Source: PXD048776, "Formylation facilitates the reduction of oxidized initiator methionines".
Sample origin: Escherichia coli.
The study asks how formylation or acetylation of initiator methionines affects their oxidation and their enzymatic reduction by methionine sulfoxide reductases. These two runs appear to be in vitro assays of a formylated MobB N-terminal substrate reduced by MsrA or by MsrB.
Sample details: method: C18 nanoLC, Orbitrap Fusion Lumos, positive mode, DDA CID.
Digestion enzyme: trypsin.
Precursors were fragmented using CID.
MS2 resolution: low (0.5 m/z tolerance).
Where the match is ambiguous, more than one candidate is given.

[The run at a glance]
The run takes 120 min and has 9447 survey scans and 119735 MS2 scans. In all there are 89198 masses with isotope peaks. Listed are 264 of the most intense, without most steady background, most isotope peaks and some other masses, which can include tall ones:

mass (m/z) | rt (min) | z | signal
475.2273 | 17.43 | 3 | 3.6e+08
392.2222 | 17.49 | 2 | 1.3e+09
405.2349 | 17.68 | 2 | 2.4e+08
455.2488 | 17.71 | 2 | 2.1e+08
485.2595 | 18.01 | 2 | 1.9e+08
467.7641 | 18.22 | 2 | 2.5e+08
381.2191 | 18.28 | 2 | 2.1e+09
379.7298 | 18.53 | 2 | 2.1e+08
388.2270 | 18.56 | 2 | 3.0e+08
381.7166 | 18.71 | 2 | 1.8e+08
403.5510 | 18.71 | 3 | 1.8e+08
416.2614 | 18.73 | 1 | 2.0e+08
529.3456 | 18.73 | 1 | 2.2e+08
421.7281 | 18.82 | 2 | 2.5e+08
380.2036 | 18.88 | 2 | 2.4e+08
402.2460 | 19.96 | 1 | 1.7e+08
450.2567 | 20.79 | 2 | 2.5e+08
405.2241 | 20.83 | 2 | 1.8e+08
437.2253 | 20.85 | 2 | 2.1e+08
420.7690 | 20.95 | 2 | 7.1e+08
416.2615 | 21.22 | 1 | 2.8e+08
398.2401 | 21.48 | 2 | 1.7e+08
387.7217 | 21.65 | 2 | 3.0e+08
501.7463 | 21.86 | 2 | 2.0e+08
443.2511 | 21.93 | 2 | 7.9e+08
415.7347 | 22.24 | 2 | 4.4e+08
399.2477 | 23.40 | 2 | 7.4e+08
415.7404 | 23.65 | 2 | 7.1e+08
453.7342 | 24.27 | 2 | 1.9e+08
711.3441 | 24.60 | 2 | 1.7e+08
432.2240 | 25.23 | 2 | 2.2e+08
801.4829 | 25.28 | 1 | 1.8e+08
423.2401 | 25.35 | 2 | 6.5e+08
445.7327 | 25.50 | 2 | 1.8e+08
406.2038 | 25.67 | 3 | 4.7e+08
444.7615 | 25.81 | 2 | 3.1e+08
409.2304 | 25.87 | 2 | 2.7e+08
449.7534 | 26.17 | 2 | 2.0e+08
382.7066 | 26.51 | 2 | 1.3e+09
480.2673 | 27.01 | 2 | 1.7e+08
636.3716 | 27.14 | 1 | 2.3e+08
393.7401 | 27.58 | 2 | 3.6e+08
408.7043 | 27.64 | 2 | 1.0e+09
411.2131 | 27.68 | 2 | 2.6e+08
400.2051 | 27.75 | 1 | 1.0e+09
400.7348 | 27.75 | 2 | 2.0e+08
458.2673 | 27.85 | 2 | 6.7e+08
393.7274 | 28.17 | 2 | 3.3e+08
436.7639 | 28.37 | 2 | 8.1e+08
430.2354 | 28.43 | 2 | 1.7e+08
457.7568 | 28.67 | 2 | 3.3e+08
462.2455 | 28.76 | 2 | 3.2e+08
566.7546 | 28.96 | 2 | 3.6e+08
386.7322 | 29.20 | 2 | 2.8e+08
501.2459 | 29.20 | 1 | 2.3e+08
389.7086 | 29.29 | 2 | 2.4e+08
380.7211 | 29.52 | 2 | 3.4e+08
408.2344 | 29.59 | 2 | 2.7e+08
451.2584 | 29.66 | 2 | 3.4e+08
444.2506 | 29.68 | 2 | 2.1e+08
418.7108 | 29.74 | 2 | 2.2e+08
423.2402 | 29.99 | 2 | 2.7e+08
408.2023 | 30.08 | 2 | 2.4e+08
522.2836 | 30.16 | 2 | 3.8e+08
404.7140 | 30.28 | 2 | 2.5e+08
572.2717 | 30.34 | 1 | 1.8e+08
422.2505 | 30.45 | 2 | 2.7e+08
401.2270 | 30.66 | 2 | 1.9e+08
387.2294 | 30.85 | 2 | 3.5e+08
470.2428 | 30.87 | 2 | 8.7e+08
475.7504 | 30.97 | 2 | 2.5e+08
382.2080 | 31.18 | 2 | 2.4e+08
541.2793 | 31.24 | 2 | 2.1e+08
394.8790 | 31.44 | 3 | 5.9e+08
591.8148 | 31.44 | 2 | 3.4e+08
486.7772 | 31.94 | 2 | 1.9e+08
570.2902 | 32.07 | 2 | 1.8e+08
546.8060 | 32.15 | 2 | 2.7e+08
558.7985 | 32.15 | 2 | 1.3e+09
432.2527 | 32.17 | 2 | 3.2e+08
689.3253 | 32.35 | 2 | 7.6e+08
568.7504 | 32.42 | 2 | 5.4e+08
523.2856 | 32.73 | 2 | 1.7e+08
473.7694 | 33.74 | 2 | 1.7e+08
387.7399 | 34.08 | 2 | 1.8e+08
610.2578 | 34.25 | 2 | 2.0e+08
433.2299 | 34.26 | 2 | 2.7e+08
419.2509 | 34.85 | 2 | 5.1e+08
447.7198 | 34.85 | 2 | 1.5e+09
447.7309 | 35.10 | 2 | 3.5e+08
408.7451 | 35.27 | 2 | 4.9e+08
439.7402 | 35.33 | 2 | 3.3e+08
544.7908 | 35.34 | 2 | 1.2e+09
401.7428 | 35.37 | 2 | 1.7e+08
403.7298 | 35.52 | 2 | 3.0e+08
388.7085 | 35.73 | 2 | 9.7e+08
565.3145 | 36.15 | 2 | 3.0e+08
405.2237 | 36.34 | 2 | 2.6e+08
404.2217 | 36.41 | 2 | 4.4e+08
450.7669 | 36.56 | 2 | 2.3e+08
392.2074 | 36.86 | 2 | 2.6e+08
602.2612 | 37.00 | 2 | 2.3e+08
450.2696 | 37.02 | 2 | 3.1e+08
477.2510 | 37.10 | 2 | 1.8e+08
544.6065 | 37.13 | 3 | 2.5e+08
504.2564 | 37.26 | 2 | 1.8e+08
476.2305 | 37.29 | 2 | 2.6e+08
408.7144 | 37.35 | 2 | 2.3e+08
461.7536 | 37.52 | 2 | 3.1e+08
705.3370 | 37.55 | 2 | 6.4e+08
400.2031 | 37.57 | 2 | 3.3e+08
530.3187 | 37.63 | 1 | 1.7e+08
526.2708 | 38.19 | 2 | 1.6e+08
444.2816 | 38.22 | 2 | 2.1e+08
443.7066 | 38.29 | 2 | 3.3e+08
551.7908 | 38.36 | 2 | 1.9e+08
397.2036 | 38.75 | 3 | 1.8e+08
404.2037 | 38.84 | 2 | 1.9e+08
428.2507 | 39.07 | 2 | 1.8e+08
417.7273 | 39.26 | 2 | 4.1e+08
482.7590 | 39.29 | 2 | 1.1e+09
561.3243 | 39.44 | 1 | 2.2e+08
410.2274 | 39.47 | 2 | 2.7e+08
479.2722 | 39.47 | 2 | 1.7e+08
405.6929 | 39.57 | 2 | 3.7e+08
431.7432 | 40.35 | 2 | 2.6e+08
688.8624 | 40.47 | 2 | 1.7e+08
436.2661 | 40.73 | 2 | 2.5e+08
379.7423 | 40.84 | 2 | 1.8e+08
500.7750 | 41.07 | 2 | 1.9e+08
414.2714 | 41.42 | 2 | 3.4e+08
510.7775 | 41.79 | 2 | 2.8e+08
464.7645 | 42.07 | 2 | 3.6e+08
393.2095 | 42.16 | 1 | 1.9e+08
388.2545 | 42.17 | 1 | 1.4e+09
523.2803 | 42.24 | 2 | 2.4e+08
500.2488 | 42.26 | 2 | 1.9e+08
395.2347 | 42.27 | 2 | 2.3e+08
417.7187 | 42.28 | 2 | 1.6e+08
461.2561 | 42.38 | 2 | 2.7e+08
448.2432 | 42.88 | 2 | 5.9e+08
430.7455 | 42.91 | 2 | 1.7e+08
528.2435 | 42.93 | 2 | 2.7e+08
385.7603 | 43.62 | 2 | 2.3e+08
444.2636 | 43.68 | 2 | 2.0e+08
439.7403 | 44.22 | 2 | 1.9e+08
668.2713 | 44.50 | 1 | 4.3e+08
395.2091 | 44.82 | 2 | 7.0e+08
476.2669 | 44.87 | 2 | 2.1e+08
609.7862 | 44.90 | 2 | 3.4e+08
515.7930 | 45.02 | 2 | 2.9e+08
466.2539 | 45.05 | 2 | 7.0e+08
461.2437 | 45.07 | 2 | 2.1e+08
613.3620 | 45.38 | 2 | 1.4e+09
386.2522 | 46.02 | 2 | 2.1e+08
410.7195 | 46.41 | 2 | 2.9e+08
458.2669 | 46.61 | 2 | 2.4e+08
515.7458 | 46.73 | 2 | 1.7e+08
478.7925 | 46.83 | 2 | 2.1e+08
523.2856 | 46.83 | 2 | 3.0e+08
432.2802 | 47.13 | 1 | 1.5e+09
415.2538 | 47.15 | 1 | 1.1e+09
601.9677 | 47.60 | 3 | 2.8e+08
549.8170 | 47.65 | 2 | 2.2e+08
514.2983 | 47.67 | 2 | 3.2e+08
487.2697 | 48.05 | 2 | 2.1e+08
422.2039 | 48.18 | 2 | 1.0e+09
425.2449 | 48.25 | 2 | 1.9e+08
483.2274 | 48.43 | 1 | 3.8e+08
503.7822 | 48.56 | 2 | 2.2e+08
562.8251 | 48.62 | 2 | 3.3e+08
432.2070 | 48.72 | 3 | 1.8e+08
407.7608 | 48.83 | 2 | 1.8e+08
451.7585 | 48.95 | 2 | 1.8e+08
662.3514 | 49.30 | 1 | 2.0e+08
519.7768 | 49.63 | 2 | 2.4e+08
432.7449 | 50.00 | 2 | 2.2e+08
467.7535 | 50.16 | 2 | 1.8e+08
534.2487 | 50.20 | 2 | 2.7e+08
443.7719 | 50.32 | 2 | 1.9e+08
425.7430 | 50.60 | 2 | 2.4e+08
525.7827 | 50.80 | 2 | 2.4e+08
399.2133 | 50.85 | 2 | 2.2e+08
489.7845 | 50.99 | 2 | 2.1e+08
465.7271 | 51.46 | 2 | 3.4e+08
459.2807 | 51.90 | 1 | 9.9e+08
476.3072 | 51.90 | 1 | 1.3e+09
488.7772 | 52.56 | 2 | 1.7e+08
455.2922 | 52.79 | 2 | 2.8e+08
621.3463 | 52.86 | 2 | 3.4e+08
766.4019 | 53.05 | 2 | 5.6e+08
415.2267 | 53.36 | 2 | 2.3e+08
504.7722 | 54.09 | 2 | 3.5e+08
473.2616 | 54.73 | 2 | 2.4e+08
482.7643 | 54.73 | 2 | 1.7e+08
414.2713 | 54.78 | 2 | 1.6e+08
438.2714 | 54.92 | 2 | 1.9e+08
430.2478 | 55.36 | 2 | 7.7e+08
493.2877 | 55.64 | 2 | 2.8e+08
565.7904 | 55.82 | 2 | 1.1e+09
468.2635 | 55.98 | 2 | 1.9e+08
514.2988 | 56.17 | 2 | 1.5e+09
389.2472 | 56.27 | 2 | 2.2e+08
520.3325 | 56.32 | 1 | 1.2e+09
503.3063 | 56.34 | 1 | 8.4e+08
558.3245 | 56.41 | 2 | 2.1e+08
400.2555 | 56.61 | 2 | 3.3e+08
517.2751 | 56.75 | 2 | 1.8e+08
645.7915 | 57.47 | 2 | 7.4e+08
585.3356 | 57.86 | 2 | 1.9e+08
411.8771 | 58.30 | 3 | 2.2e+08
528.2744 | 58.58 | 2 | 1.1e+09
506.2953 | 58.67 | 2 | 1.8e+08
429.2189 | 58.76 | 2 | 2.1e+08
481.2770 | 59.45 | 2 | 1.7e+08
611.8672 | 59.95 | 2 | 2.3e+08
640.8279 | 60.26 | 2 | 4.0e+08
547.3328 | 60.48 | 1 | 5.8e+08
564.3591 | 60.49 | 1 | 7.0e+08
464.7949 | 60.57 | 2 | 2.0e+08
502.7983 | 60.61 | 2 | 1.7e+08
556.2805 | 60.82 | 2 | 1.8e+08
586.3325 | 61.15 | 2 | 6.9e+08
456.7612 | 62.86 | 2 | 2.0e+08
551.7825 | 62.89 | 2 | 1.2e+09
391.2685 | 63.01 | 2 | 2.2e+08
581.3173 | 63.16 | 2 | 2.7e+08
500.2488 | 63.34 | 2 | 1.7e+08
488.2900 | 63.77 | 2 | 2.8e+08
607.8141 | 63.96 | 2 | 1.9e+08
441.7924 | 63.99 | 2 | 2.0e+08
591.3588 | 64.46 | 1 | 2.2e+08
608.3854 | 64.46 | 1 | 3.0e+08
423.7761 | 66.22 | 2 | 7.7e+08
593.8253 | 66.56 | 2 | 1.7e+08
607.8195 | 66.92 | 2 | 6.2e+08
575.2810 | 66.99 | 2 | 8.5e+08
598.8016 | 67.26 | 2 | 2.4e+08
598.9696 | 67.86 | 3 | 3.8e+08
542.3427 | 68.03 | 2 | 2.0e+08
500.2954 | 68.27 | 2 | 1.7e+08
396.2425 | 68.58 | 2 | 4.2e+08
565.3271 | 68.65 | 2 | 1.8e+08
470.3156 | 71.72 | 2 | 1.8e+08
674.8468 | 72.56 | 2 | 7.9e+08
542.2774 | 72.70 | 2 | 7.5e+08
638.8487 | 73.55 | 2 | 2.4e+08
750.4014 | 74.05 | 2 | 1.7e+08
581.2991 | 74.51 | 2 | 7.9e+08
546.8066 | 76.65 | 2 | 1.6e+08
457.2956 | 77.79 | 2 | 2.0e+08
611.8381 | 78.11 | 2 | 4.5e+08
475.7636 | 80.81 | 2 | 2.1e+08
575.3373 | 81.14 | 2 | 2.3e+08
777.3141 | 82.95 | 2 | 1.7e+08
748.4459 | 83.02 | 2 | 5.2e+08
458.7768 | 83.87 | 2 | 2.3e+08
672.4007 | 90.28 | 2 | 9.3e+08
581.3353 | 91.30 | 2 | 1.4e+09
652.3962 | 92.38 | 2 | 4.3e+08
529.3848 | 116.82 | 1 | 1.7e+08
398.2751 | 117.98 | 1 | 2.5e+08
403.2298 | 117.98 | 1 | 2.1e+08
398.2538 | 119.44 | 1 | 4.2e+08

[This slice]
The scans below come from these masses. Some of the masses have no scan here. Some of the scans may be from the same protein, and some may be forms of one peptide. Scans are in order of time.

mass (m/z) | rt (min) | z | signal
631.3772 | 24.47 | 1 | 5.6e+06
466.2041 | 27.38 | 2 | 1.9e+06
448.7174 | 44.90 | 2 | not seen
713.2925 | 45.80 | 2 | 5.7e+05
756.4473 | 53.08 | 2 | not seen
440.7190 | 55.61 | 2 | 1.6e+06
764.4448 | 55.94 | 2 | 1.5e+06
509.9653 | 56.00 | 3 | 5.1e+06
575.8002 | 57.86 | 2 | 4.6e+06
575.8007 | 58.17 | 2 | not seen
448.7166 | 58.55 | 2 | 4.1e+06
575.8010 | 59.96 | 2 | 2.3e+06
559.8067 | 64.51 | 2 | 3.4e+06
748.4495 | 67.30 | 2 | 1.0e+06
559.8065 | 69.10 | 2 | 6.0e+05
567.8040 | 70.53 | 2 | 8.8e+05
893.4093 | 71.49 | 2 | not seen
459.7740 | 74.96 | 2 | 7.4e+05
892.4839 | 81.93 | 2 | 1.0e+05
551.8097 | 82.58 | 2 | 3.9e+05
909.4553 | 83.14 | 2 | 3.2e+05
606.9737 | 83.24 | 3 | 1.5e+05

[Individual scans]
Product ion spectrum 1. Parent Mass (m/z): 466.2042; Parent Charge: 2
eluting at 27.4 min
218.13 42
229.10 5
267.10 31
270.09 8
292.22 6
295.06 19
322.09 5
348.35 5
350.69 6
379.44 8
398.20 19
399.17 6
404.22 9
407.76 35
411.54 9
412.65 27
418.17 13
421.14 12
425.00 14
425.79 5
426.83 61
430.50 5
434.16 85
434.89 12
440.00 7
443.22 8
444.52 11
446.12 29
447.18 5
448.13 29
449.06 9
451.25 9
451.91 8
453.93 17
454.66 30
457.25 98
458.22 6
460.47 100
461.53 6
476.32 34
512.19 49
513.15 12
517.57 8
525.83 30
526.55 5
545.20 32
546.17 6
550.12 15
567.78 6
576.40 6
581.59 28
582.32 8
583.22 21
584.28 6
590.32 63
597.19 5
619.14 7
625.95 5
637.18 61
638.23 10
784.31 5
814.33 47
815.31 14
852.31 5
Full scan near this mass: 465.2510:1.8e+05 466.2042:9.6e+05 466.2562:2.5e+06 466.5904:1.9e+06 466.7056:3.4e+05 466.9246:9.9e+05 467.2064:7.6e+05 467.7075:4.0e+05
Annotation:
267.10,a2
295.06,b2
322.09,y2
421.14,y3
457.25,precursor-H2O 2+
550.12,y4
619.14,y5-H2O
637.18,y5
638.23,y5 13C
784.31,y6
Assignment: M(ox)FSEVM(ox)R
Probability: 99%

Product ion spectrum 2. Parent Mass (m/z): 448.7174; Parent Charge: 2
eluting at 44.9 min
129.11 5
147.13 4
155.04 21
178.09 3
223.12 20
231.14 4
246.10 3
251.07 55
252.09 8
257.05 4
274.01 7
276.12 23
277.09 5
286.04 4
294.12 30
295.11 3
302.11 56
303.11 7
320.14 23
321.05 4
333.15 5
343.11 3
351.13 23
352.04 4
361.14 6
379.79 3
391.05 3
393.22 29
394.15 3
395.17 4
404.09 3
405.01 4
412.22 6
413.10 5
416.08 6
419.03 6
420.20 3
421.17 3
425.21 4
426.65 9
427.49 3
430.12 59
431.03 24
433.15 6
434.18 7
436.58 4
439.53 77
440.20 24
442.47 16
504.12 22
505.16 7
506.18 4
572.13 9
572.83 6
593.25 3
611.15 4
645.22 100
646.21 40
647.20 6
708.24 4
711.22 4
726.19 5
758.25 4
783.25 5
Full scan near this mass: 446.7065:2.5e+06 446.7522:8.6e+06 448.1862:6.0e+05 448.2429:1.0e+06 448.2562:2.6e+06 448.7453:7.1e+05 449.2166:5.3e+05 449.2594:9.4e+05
Annotation:
246.10,y2
286.04,b3
393.22,y3
394.15,y3 13C
439.53,precursor-H2O 2+
504.12,b4
505.16,b4 13C
708.24,y5-H2O
783.25,y6
Assignment: LGDW(diox)FAR
Probability: 65%
Not ruled out: other (35%)

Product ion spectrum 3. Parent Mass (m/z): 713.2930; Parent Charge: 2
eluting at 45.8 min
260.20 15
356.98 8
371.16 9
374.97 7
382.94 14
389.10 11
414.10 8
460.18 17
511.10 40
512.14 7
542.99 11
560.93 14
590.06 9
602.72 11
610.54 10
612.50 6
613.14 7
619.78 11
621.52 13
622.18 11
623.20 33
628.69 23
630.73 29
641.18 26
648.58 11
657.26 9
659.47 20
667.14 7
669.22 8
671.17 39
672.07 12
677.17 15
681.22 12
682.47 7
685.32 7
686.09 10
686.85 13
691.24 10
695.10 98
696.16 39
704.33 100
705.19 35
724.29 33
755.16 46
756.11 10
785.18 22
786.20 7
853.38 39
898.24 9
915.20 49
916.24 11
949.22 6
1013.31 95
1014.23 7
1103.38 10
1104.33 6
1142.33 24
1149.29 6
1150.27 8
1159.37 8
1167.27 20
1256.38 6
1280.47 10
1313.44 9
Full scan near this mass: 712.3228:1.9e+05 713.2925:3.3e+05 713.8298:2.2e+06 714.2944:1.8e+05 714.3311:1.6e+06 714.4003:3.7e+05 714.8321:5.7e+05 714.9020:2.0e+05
Annotation:
414.10,y3
511.10,y4
512.14,y4 13C
613.14,a6
623.20,b6-H2O
630.73,b11 2+
641.18,b6
671.17,y5
672.07,y5 13C
704.33,precursor-H2O 2+
755.16,b7
756.11,b7 13C
785.18,y6
786.20,y6 13C
898.24,y7
915.20,b8
916.24,b8 13C
1142.33,b10-NH3
1159.37,b10
Assignment: HDSSTLNC(cam)PM(ox)TF
Probability: 95%

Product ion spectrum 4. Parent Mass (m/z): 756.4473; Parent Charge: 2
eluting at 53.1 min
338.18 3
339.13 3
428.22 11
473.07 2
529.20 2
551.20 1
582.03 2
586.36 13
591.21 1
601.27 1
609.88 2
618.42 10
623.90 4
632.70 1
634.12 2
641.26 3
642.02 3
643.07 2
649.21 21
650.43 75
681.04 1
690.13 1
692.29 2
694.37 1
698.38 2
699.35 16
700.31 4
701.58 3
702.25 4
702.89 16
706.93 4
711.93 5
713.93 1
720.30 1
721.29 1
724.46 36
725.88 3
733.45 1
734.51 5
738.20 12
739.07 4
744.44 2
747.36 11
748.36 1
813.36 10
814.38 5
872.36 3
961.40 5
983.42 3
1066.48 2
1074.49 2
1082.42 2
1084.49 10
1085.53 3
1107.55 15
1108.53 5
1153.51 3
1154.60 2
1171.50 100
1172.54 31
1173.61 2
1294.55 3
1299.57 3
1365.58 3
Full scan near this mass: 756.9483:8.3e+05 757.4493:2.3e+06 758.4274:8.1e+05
Annotation:
428.22,y4
529.20,y5
586.36,y11 2+
641.26,y12-H2O 2+
650.43,y12 2+
699.35,y7
700.31,y7 13C
706.93,y13 2+
747.36,precursor-H2O 2+
813.36,b7
961.40,y9
983.42,b9
1074.49,y10
1084.49,b10
1085.53,b10 13C
1153.51,y11-H2O
1171.50,y11
1172.54,y11 13C
1294.55,b12
1299.57,y12
1365.58,b13
Assignment: VIKPIM(ox)DGLTPIAK
Probability: 99%

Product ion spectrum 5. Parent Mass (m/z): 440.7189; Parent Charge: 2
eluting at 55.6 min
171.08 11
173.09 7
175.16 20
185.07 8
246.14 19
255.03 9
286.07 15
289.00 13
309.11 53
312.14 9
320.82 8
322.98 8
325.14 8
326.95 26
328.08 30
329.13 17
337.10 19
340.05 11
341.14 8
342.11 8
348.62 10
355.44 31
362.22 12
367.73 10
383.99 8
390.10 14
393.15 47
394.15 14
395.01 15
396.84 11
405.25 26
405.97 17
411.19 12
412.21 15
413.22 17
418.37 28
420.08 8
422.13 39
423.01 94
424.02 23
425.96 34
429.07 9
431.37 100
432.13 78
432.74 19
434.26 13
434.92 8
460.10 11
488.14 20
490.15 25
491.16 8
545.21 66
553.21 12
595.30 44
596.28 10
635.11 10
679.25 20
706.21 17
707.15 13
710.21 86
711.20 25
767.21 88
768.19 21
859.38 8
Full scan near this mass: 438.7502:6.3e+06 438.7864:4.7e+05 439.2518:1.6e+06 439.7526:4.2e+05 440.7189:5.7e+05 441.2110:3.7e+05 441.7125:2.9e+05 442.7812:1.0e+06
Annotation:
171.08,b2
175.16,y1
246.14,y2
286.07,b3
383.99,y6 2+
393.15,y3
394.15,y3 13C
431.37,precursor-H2O 2+
488.14,b4
595.30,y4
596.28,y4 13C
635.11,b5
706.21,b6
710.21,y5
711.20,y5 13C
767.21,y6
768.19,y6 13C
Assignment: LGDW(ox)FAR
Probability: 90%

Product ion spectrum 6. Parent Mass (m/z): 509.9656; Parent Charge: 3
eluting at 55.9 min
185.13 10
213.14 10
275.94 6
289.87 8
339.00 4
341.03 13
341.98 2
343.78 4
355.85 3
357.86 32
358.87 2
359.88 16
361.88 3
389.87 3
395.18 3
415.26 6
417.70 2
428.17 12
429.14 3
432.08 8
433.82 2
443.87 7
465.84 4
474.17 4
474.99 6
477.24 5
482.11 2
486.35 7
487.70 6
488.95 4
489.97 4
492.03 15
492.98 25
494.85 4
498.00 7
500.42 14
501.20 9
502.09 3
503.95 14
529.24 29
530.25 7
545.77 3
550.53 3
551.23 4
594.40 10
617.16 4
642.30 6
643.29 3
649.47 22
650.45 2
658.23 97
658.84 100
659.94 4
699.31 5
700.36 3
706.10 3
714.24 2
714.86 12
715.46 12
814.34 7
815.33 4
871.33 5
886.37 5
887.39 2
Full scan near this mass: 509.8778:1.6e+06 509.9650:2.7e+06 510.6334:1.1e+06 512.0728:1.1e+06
Compared with scan 4, this peptide measures about 15.99 Da heavier. Recurring here: scan 4's y4, y5 and y7. Moved by the same mass, divided by the ion's charge: that scan's y11 2+ to 594.40, y12 2+ to 658.84, y13 2+ to 714.86.
Annotation:
185.13,a2
213.14,b2
341.03,b3
357.86,b6 2+
415.26,b7 2+
428.17,y4
429.14,y4 13C
500.42,b9 2+
503.95,precursor-H2O 3+
529.24,y5
530.25,y5 13C
545.77,y10 2+
551.23,b5
594.40,y11 2+
642.30,y6
643.29,y6 13C
649.47,y12-H2O 2+
658.84,y12 2+
699.31,y7
700.36,y7 13C
714.24,b6
714.86,y13 2+
814.34,y8
815.33,y8 13C
886.37,b8
887.39,b8 13C
Assignment: VIKPIM(diox)DGLTPIAK
Probability: 90%

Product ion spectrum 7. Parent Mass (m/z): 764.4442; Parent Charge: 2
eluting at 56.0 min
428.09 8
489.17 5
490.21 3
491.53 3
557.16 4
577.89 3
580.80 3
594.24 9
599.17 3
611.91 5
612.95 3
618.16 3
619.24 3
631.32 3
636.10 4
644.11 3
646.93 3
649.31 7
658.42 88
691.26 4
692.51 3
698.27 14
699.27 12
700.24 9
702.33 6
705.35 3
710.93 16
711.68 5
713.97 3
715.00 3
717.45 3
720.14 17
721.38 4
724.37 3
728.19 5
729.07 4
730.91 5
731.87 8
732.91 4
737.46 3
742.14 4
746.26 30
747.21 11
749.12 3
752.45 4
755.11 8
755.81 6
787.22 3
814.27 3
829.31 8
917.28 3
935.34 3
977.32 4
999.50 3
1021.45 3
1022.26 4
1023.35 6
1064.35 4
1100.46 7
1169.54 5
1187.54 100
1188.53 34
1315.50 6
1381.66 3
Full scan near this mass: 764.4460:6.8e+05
Same neutral mass as scan 6, at another charge and at about the same time. Recurring here: that scan's y4, y7, y8, y11 2+ and y12 2+.
Annotation:
428.09,y4
489.17,y9 2+
594.24,y11 2+
658.42,y12 2+
699.27,y7
755.11,precursor-H2O 2+
814.27,y8
829.31,b7
977.32,y9
999.50,b9
1100.46,b10
1187.54,y11
1188.53,y11 13C
1315.50,y12
1381.66,b13
Assignment: VIKPIM(diox)DGLTPIAK
Probability: 90%

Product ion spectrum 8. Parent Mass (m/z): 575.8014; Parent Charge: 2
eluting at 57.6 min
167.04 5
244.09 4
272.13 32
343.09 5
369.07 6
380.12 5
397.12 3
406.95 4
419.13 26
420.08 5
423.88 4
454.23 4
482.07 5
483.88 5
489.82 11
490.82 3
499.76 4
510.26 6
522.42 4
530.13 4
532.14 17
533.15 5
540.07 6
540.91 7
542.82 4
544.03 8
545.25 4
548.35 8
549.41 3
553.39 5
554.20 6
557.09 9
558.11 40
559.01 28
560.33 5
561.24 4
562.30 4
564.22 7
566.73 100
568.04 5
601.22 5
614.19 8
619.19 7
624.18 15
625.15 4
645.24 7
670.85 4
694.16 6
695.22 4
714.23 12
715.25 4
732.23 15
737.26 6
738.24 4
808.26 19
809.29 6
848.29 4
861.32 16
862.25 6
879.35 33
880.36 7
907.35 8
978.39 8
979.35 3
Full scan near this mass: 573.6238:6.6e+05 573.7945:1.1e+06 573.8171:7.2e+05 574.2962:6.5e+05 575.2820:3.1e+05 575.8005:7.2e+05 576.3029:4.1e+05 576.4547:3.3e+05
Annotation:
244.09,b3
272.13,y2
343.09,b4
419.13,y3
420.08,y3 13C
489.82,y8 2+
532.14,y4
533.15,y4 13C
566.73,precursor-H2O 2+
601.22,b6-H2O
619.19,b6
645.24,y5
714.23,b7-H2O
715.25,b7-H2O 13C
732.23,b7
808.26,y6
809.29,y6 13C
861.32,b8-H2O
862.25,b8-H2O 13C
879.35,b8
880.36,b8 13C
907.35,y7
978.39,y8
979.35,y8 13C
Assignment: TAAVM(diox)LLM(ox)PR
Probability: 90%

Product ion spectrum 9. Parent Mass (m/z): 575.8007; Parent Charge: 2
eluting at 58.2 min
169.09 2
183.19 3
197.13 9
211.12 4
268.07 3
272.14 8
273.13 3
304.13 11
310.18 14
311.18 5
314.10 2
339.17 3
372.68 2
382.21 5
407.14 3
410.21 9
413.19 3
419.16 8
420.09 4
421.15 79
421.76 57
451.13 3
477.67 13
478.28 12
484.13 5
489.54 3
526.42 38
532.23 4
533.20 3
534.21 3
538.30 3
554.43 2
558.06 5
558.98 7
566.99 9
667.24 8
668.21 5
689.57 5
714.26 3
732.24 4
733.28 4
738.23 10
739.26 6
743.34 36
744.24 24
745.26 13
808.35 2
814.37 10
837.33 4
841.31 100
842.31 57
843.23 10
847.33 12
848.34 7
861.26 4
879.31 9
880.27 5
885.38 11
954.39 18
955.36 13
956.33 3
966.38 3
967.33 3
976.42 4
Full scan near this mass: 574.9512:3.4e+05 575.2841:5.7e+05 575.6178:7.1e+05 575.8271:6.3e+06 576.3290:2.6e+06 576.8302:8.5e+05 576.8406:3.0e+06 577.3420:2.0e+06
Annotation:
272.14,y2
419.16,y3
478.28,a5
532.23,y4
566.99,precursor-H2O 2+
714.26,b7-H2O
808.35,y6
879.31,b8
880.27,b8 13C
976.42,b9
Assignment: TAAVM(diox)LLM(ox)PR
Probability: 35%
Not ruled out: other (65%)

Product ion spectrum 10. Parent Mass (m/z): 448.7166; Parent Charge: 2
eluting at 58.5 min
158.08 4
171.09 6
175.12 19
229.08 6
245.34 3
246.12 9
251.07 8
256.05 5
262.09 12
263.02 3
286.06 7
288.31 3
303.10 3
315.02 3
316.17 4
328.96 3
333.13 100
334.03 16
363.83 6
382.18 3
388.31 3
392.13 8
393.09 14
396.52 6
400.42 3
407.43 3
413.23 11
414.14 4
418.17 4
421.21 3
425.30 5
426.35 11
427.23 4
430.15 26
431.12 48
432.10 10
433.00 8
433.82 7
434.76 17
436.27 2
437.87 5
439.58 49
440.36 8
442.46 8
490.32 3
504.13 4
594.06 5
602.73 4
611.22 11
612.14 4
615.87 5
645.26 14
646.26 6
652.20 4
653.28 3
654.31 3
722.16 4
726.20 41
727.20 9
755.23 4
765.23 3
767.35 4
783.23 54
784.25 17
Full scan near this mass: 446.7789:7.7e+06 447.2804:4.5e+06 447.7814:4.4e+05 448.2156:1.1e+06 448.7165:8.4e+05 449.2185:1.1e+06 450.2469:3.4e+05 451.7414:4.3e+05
Relative to scan 5, this peptide measures about 16.00 Da heavier. Recurring here: that scan's b2, b3, y1, y2 and y3. Moved by the same mass: scan 5's b4 to 504.13, b6 to 722.16, y4 to 611.22, y5 to 726.20, y6 to 783.23.
Annotation:
158.08,y1-NH3
171.09,b2
175.12,y1
229.08,y2-NH3
246.12,y2
286.06,b3
392.13,y6 2+
393.09,y3
439.58,precursor-H2O 2+
504.13,b4
611.22,y4
612.14,y4 13C
722.16,b6
726.20,y5
727.20,y5 13C
765.23,y6-H2O
783.23,y6
784.25,y6 13C
Assignment: LGDW(diox)FAR
Probability: 90%

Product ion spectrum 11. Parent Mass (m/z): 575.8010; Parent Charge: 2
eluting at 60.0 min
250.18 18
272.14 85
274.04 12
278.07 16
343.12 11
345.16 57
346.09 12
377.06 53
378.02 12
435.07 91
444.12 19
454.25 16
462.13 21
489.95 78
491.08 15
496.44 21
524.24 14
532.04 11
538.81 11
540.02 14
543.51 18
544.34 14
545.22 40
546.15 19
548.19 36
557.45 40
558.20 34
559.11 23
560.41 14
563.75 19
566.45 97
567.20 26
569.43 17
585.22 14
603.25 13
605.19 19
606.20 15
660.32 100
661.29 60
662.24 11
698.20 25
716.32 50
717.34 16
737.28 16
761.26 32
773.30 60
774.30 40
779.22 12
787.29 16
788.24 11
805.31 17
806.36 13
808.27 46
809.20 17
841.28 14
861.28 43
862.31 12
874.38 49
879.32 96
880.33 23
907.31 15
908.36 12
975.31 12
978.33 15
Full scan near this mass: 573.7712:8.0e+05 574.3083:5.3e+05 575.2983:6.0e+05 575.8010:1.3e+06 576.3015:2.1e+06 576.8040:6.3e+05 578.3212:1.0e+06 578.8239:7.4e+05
Same precursor as scan 8, but 2 min later. A modification may sit on another residue here, which would move the fragments between the two sites. Shared peaks include that scan's b4, b8, y2, y6, y7 and y8.
Annotation:
272.14,y2
343.12,b4
435.07,y3
454.25,y7 2+
548.19,y4
566.45,precursor-H2O 2+
585.22,b6-H2O
603.25,b6
661.29,y5
662.24,y5 13C
698.20,b7-H2O
716.32,b7
717.34,b7 13C
808.27,y6
809.20,y6 13C
861.28,b8-H2O
862.31,b8-H2O 13C
879.32,b8
880.33,b8 13C
907.31,y7
978.33,y8
Assignment: TAAVM(ox)LLM(diox)PR
Probability: 90%

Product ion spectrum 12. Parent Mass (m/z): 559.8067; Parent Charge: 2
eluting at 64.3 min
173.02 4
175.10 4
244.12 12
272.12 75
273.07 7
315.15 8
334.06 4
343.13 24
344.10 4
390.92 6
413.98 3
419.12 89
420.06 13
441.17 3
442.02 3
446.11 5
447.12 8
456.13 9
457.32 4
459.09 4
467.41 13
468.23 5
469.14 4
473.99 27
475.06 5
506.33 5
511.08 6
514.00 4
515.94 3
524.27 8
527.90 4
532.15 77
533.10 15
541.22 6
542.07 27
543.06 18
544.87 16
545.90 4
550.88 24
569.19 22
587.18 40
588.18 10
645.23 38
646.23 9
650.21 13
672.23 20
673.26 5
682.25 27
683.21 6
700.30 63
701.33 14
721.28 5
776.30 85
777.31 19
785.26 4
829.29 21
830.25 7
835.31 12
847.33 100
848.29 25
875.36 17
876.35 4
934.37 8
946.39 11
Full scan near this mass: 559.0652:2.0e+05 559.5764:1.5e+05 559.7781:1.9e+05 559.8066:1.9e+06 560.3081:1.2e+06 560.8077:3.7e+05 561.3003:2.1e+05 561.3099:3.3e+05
Relative to scan 11, the neutral mass is about 31.99 Da lighter. Shared peaks include that scan's b4 and y2. Moved by the same mass: scan 11's b8 to 847.33, y6 to 776.30, y7 to 875.36, y8 to 946.39.
Annotation:
173.02,b2
175.10,y1
244.12,b3
272.12,y2
315.15,a4
343.13,b4
419.12,y3
420.06,y3 13C
446.11,a5
456.13,b5-H2O
457.32,b5-H2O 13C
473.99,b5 or y8 2+
532.15,y4
533.10,y4 13C
550.88,precursor-H2O 2+
569.19,b6-H2O
587.18,b6
588.18,b6 13C
645.23,y5
646.23,y5 13C
682.25,b7-H2O
683.21,b7-H2O 13C
700.30,b7
701.33,b7 13C
776.30,y6
777.31,y6 13C
829.29,b8-H2O
830.25,b8-H2O 13C
847.33,b8
848.29,b8 13C
875.36,y7
876.35,y7 13C
946.39,y8
Assignment: TAAVMLLM(ox)PR
Probability: 99%

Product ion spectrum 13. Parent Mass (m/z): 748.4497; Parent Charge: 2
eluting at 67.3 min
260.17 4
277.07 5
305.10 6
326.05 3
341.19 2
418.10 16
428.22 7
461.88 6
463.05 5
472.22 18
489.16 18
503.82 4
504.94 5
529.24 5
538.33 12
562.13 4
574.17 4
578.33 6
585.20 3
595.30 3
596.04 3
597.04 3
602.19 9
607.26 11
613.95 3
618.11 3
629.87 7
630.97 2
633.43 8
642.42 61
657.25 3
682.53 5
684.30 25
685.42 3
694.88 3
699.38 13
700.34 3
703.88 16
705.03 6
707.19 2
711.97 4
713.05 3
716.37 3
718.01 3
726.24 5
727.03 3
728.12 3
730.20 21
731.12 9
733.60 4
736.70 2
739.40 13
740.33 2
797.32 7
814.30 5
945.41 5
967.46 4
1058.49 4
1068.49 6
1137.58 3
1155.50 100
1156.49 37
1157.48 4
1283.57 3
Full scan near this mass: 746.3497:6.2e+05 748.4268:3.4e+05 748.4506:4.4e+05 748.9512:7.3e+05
Against scan 4, the neutral mass is about 16.00 Da lighter. The peaks in common include that scan's y4, y5 and y7. Shifted by that mass: that scan's b9 to 967.46, b10 to 1068.49, y9 to 945.41, y10 to 1058.49, y11 to 1155.50.
Annotation:
341.19,b3
428.22,y4
529.24,y5
578.33,y11 2+
642.42,y6 or y12 2+
699.38,y7
700.34,y7 13C
739.40,precursor-H2O 2+
814.30,y8
945.41,y9
967.46,b9
1058.49,y10
1068.49,b10
1155.50,y11
1156.49,y11 13C
1283.57,y12
Assignment: VIKPIMDGLTPIAK
Probability: 99%

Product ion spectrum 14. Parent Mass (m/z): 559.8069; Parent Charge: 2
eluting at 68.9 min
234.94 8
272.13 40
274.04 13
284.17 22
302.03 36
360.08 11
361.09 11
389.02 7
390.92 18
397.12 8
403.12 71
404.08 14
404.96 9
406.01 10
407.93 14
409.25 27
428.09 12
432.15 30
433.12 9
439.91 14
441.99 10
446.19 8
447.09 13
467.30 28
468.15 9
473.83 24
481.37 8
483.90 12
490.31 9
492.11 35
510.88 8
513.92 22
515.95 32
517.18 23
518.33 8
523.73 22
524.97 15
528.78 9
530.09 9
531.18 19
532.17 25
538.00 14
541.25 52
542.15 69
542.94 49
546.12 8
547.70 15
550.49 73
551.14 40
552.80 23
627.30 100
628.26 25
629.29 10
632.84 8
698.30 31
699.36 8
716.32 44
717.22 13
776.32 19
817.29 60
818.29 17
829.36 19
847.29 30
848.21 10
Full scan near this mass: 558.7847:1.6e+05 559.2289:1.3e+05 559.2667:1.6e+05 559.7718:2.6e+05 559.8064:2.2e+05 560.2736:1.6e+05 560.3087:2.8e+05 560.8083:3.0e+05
Same precursor as scan 12, but 5 min later. A modification may sit on another residue here, which would move the fragments between the two sites. Recurring here: scan 12's b8, y2 and y6.
Annotation:
272.13,y2
403.12,y3
404.08,y3 13C
473.83,y8 2+
550.49,precursor-H2O 2+
629.29,y5
698.30,b7-H2O
699.36,b7-H2O 13C
716.32,b7
717.22,b7 13C
776.32,y6
829.36,b8-H2O
847.29,b8
848.21,b8 13C
Assignment: TAAVM(ox)LLMPR
Probability: 99%

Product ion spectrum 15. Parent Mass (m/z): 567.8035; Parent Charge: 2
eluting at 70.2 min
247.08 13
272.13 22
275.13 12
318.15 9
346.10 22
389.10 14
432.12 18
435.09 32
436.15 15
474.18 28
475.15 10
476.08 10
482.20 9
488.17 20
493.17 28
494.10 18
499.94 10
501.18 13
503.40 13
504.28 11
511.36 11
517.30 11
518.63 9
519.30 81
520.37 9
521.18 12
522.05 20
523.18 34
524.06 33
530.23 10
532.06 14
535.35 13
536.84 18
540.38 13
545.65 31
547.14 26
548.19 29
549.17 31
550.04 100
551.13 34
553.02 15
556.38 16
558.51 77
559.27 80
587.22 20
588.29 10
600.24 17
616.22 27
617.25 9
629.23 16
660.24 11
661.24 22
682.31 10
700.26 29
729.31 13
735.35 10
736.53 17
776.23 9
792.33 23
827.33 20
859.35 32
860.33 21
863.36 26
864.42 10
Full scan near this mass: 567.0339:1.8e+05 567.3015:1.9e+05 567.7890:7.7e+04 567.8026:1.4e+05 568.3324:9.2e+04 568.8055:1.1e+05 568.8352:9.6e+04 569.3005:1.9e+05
Compared with scan 11, this peptide measures about 16.00 Da lighter. Shared peaks include scan 11's y2, y3, y4 and y5. Shifted by that mass: that scan's b6 to 587.22, b7 to 700.26, b8 to 863.36, y6 to 792.33.
Annotation:
272.13,y2
435.09,y3
474.18,b5
475.15,b5 13C
530.23,y4-H2O
548.19,y4
558.51,precursor-H2O 2+
587.22,b6
588.29,b6 13C
661.24,y5
682.31,b7-H2O
700.26,b7
792.33,y6
863.36,b8
864.42,b8 13C
Assignment: TAAVMLLM(diox)PR
Probability: 90%

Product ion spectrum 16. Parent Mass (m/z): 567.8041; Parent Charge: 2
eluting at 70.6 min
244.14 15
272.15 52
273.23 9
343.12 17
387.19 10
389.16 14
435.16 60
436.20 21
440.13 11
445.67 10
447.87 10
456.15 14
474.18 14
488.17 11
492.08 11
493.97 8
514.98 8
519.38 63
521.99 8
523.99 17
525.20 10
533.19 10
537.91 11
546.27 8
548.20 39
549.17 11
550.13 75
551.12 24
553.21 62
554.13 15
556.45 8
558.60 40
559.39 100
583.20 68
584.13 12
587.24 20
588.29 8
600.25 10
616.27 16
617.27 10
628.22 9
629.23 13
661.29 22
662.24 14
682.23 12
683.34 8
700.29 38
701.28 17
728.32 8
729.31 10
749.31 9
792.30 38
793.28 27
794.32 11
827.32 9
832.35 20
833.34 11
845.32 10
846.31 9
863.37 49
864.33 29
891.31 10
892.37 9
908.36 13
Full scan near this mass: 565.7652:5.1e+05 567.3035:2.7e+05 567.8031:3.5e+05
The same precursor as scan 15 and at about the same time. Recurring here: scan 15's b6, b7, b8, y2, y3, y4, y5 and y6.
Annotation:
244.14,b3
272.15,y2
343.12,b4
435.16,y3
436.20,y3 13C
456.15,b5-H2O
474.18,b5
548.20,y4
549.17,y4 13C
558.60,precursor-H2O 2+
587.24,b6
588.29,b6 13C
661.29,y5
700.29,b7
701.28,b7 13C
792.30,y6
845.32,b8-H2O
863.37,b8
864.33,b8 13C
891.31,y7
Assignment: TAAVMLLM(diox)PR
Probability: 90%

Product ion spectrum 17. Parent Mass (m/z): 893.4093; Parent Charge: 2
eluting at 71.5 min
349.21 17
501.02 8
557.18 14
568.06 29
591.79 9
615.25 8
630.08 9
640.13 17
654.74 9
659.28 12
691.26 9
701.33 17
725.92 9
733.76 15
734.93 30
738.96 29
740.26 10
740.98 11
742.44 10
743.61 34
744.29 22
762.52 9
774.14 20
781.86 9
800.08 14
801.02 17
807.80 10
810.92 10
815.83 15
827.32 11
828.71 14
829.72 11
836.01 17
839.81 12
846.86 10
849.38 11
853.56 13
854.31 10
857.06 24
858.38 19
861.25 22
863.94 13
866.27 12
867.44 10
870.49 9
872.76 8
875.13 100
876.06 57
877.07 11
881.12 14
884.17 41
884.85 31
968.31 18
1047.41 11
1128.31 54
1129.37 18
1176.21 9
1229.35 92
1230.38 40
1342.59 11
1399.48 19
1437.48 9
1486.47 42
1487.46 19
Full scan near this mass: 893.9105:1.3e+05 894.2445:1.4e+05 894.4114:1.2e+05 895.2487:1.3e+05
Annotation:
349.21,y3
557.18,b5
615.25,y10 2+
640.13,b6-H2O
734.93,y13-H2O 2+
743.61,y13 2+
854.31,y7
884.17,precursor-H2O 2+
968.31,y8
1047.41,b9
1128.31,y9
1129.37,y9 13C
1229.35,y10
1230.38,y10 13C
1342.59,y11
1399.48,y12
1437.48,b12
1486.47,y13
1487.46,y13 13C
Assignment: WLSGLTC(cam)NDENFTTK
Probability: 99%

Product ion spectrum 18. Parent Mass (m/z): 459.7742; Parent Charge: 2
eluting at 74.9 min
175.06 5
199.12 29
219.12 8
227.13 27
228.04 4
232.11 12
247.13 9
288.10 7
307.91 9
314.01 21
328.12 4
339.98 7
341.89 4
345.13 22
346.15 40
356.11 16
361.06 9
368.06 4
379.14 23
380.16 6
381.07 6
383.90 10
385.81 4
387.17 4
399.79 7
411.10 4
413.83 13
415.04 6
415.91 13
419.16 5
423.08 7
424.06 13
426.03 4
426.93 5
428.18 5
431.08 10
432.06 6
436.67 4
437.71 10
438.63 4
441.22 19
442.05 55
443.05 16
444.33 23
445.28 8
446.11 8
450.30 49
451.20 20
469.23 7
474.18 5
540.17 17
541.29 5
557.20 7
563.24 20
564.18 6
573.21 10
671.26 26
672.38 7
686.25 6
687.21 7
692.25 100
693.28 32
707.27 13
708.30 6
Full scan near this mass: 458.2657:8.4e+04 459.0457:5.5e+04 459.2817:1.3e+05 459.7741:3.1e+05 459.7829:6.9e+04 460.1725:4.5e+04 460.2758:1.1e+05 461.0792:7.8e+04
Annotation:
175.06,y1
199.12,a2
227.13,b2
232.11,y2
328.12,a3
356.11,b3
361.06,y3-H2O
379.14,y3
380.16,y3 13C
441.22,a4
450.30,y4
469.23,b4
540.17,b5
541.29,b5 13C
563.24,y5
564.18,y5 13C
692.25,y6
693.28,y6 13C
Assignment: LIELAFGR
Probability: 99%

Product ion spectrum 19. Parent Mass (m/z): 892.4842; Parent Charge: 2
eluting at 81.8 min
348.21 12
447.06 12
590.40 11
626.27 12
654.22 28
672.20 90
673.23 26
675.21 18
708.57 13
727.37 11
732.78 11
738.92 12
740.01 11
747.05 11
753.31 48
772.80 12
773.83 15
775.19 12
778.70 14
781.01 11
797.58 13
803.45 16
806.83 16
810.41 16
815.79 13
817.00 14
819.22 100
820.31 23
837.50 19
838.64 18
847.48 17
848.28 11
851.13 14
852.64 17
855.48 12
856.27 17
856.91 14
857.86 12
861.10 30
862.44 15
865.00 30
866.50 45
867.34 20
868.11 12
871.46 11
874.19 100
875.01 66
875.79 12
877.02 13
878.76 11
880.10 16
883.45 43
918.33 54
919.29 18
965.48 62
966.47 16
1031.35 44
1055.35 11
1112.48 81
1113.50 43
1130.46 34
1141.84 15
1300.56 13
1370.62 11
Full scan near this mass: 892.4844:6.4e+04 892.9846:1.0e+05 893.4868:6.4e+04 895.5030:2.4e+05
Annotation:
626.27,a7
654.22,b7
672.20,y6
673.23,y6 13C
753.31,b8
819.22,y7
820.31,y7 13C
866.50,b9
867.34,b9 13C
883.45,precursor-H2O 2+
918.33,y8
919.29,y8 13C
965.48,b10
966.47,b10 13C
1031.35,y9
1112.48,b11
1113.50,b11 13C
1130.46,y10
1300.56,y12
Assignment: VAAELGIVLVM(ox)PDTSPR
Probability: 90%

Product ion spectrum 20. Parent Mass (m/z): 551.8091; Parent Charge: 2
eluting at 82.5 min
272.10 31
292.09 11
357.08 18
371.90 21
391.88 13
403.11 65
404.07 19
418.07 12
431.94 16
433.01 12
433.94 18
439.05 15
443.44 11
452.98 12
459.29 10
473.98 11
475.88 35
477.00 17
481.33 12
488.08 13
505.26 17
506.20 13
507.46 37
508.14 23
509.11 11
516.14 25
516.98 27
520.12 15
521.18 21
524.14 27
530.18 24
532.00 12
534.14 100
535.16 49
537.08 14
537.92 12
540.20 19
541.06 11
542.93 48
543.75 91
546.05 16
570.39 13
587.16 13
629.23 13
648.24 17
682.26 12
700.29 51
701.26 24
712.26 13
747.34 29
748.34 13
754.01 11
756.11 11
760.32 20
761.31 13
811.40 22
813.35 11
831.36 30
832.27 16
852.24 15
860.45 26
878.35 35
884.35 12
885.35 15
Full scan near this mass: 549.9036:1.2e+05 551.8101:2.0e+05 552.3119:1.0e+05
Against scan 12, this peptide measures about 16.00 Da lighter. The peaks in common include that scan's b6, b7 and y2. Moved by the same mass: scan 12's b8 to 831.36, y3 to 403.11, y4 to 516.14, y5 to 629.23, y6 to 760.32.
Annotation:
272.10,y2
403.11,y3
404.07,y3 13C
516.14,y4
542.93,precursor-H2O 2+
543.75,precursor-NH3 2+
587.16,b6
629.23,y5
700.29,b7
701.26,b7 13C
760.32,y6
813.35,b8-H2O
831.36,b8
832.27,b8 13C
Assignment: TAAVMLLMPR
Probability: 99%

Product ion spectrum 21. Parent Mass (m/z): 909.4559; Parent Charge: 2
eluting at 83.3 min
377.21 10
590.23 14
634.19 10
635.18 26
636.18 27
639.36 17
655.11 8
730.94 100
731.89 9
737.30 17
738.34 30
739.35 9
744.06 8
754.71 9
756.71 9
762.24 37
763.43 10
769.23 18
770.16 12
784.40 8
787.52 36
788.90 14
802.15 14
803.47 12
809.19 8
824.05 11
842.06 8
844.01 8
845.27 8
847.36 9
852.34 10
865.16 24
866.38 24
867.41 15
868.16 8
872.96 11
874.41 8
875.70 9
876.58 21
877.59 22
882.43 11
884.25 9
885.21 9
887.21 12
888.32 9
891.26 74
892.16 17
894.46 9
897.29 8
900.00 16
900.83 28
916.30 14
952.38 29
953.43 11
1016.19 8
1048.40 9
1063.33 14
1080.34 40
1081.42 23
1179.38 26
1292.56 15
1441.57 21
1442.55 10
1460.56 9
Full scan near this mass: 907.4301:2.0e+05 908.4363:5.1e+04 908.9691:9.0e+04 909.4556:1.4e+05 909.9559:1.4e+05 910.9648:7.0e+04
Annotation:
377.21,y3
590.23,y5
639.36,b6
730.94,y13 2+
737.30,y6
738.34,b7
739.35,b7 13C
787.52,y14 2+
847.36,y7-H2O
866.38,b8
867.41,b8 13C
952.38,y8
1080.34,y9
1179.38,y10
1292.56,y11
1441.57,b13
1442.55,b13 13C
1460.56,y13
Assignment: DELPALVQSQFNVSDR
Probability: 99%

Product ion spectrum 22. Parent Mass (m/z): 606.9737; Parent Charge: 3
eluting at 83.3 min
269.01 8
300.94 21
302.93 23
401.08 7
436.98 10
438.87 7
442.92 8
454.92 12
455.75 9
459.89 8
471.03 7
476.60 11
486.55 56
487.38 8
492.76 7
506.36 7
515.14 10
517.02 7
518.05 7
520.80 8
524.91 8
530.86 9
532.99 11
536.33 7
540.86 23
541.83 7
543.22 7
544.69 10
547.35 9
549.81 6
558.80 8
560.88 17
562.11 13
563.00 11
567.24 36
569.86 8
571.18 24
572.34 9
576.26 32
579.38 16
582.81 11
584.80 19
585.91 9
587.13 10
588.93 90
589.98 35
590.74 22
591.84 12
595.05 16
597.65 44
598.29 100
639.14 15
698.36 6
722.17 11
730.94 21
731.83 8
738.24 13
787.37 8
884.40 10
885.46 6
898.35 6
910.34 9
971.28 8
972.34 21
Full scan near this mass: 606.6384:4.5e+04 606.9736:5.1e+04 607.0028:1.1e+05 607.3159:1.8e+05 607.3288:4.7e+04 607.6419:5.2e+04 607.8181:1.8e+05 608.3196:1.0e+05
Annotation:
436.98,b4-H2O
454.92,b4
476.60,y8 2+
540.86,y9 2+
639.14,b6
730.94,y13 2+
738.24,b7
787.37,y14 2+
Assignment: DELPALVQSQFNVSDR as its M+1 isotope
Probability: 45%
Not ruled out: other (55%)

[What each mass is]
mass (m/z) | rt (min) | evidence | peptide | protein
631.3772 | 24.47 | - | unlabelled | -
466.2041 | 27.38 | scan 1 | M(ox)FSEVM(ox)R | gatC
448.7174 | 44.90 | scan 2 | LGDW(diox)FAR (uncertain) | gatC, if the peptide is right
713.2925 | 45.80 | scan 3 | HDSSTLNC(cam)PM(ox)TF | yeiG
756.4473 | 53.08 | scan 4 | VIKPIM(ox)DGLTPIAK | gatC
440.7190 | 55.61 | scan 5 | LGDW(ox)FAR | gatC
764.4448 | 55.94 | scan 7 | VIKPIM(diox)DGLTPIAK | gatC
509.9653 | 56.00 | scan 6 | VIKPIM(diox)DGLTPIAK | gatC
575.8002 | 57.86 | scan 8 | TAAVM(diox)LLM(ox)PR | gatC
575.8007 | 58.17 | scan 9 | TAAVM(diox)LLM(ox)PR (only a guess) | gatC, if the peptide is right
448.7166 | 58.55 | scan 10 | LGDW(diox)FAR | gatC
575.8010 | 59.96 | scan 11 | TAAVM(ox)LLM(diox)PR | gatC
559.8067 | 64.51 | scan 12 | TAAVMLLM(ox)PR | gatC
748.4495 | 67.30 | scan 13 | VIKPIMDGLTPIAK | gatC
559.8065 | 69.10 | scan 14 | TAAVM(ox)LLMPR | gatC
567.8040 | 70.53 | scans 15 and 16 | TAAVMLLM(diox)PR | gatC
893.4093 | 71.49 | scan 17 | WLSGLTC(cam)NDENFTTK | yeiG
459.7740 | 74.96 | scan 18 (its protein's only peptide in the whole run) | LIELAFGR | ratA (rests on one peptide)
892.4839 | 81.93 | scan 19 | VAAELGIVLVM(ox)PDTSPR | yeiG
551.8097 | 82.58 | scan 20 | TAAVMLLMPR | gatC
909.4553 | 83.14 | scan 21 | DELPALVQSQFNVSDR | yeiG
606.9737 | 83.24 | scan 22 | DELPALVQSQFNVSDR as its M+1 isotope (only a guess) | yeiG, if the peptide is right

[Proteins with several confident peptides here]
- Scans 1, 4, 5, 6, 7, 8, 10, 11, 12, 13, 14, 15, 16 and 20: 4 peptides of PTS system galactitol-specific EIIC component (gatC, P69832). These scans cover residues 1-7, 160-166 and 253-276 of its 451 residues. Scans 2 and 9 may belong here too.
- Scans 3, 17, 19 and 21: 4 peptides of S-formylglutathione hydrolase YeiG (yeiG, P33018). These scans cover residues 19-30, 48-62, 68-84 and 123-138 of its 278 residues. Scan 22 may belong here too.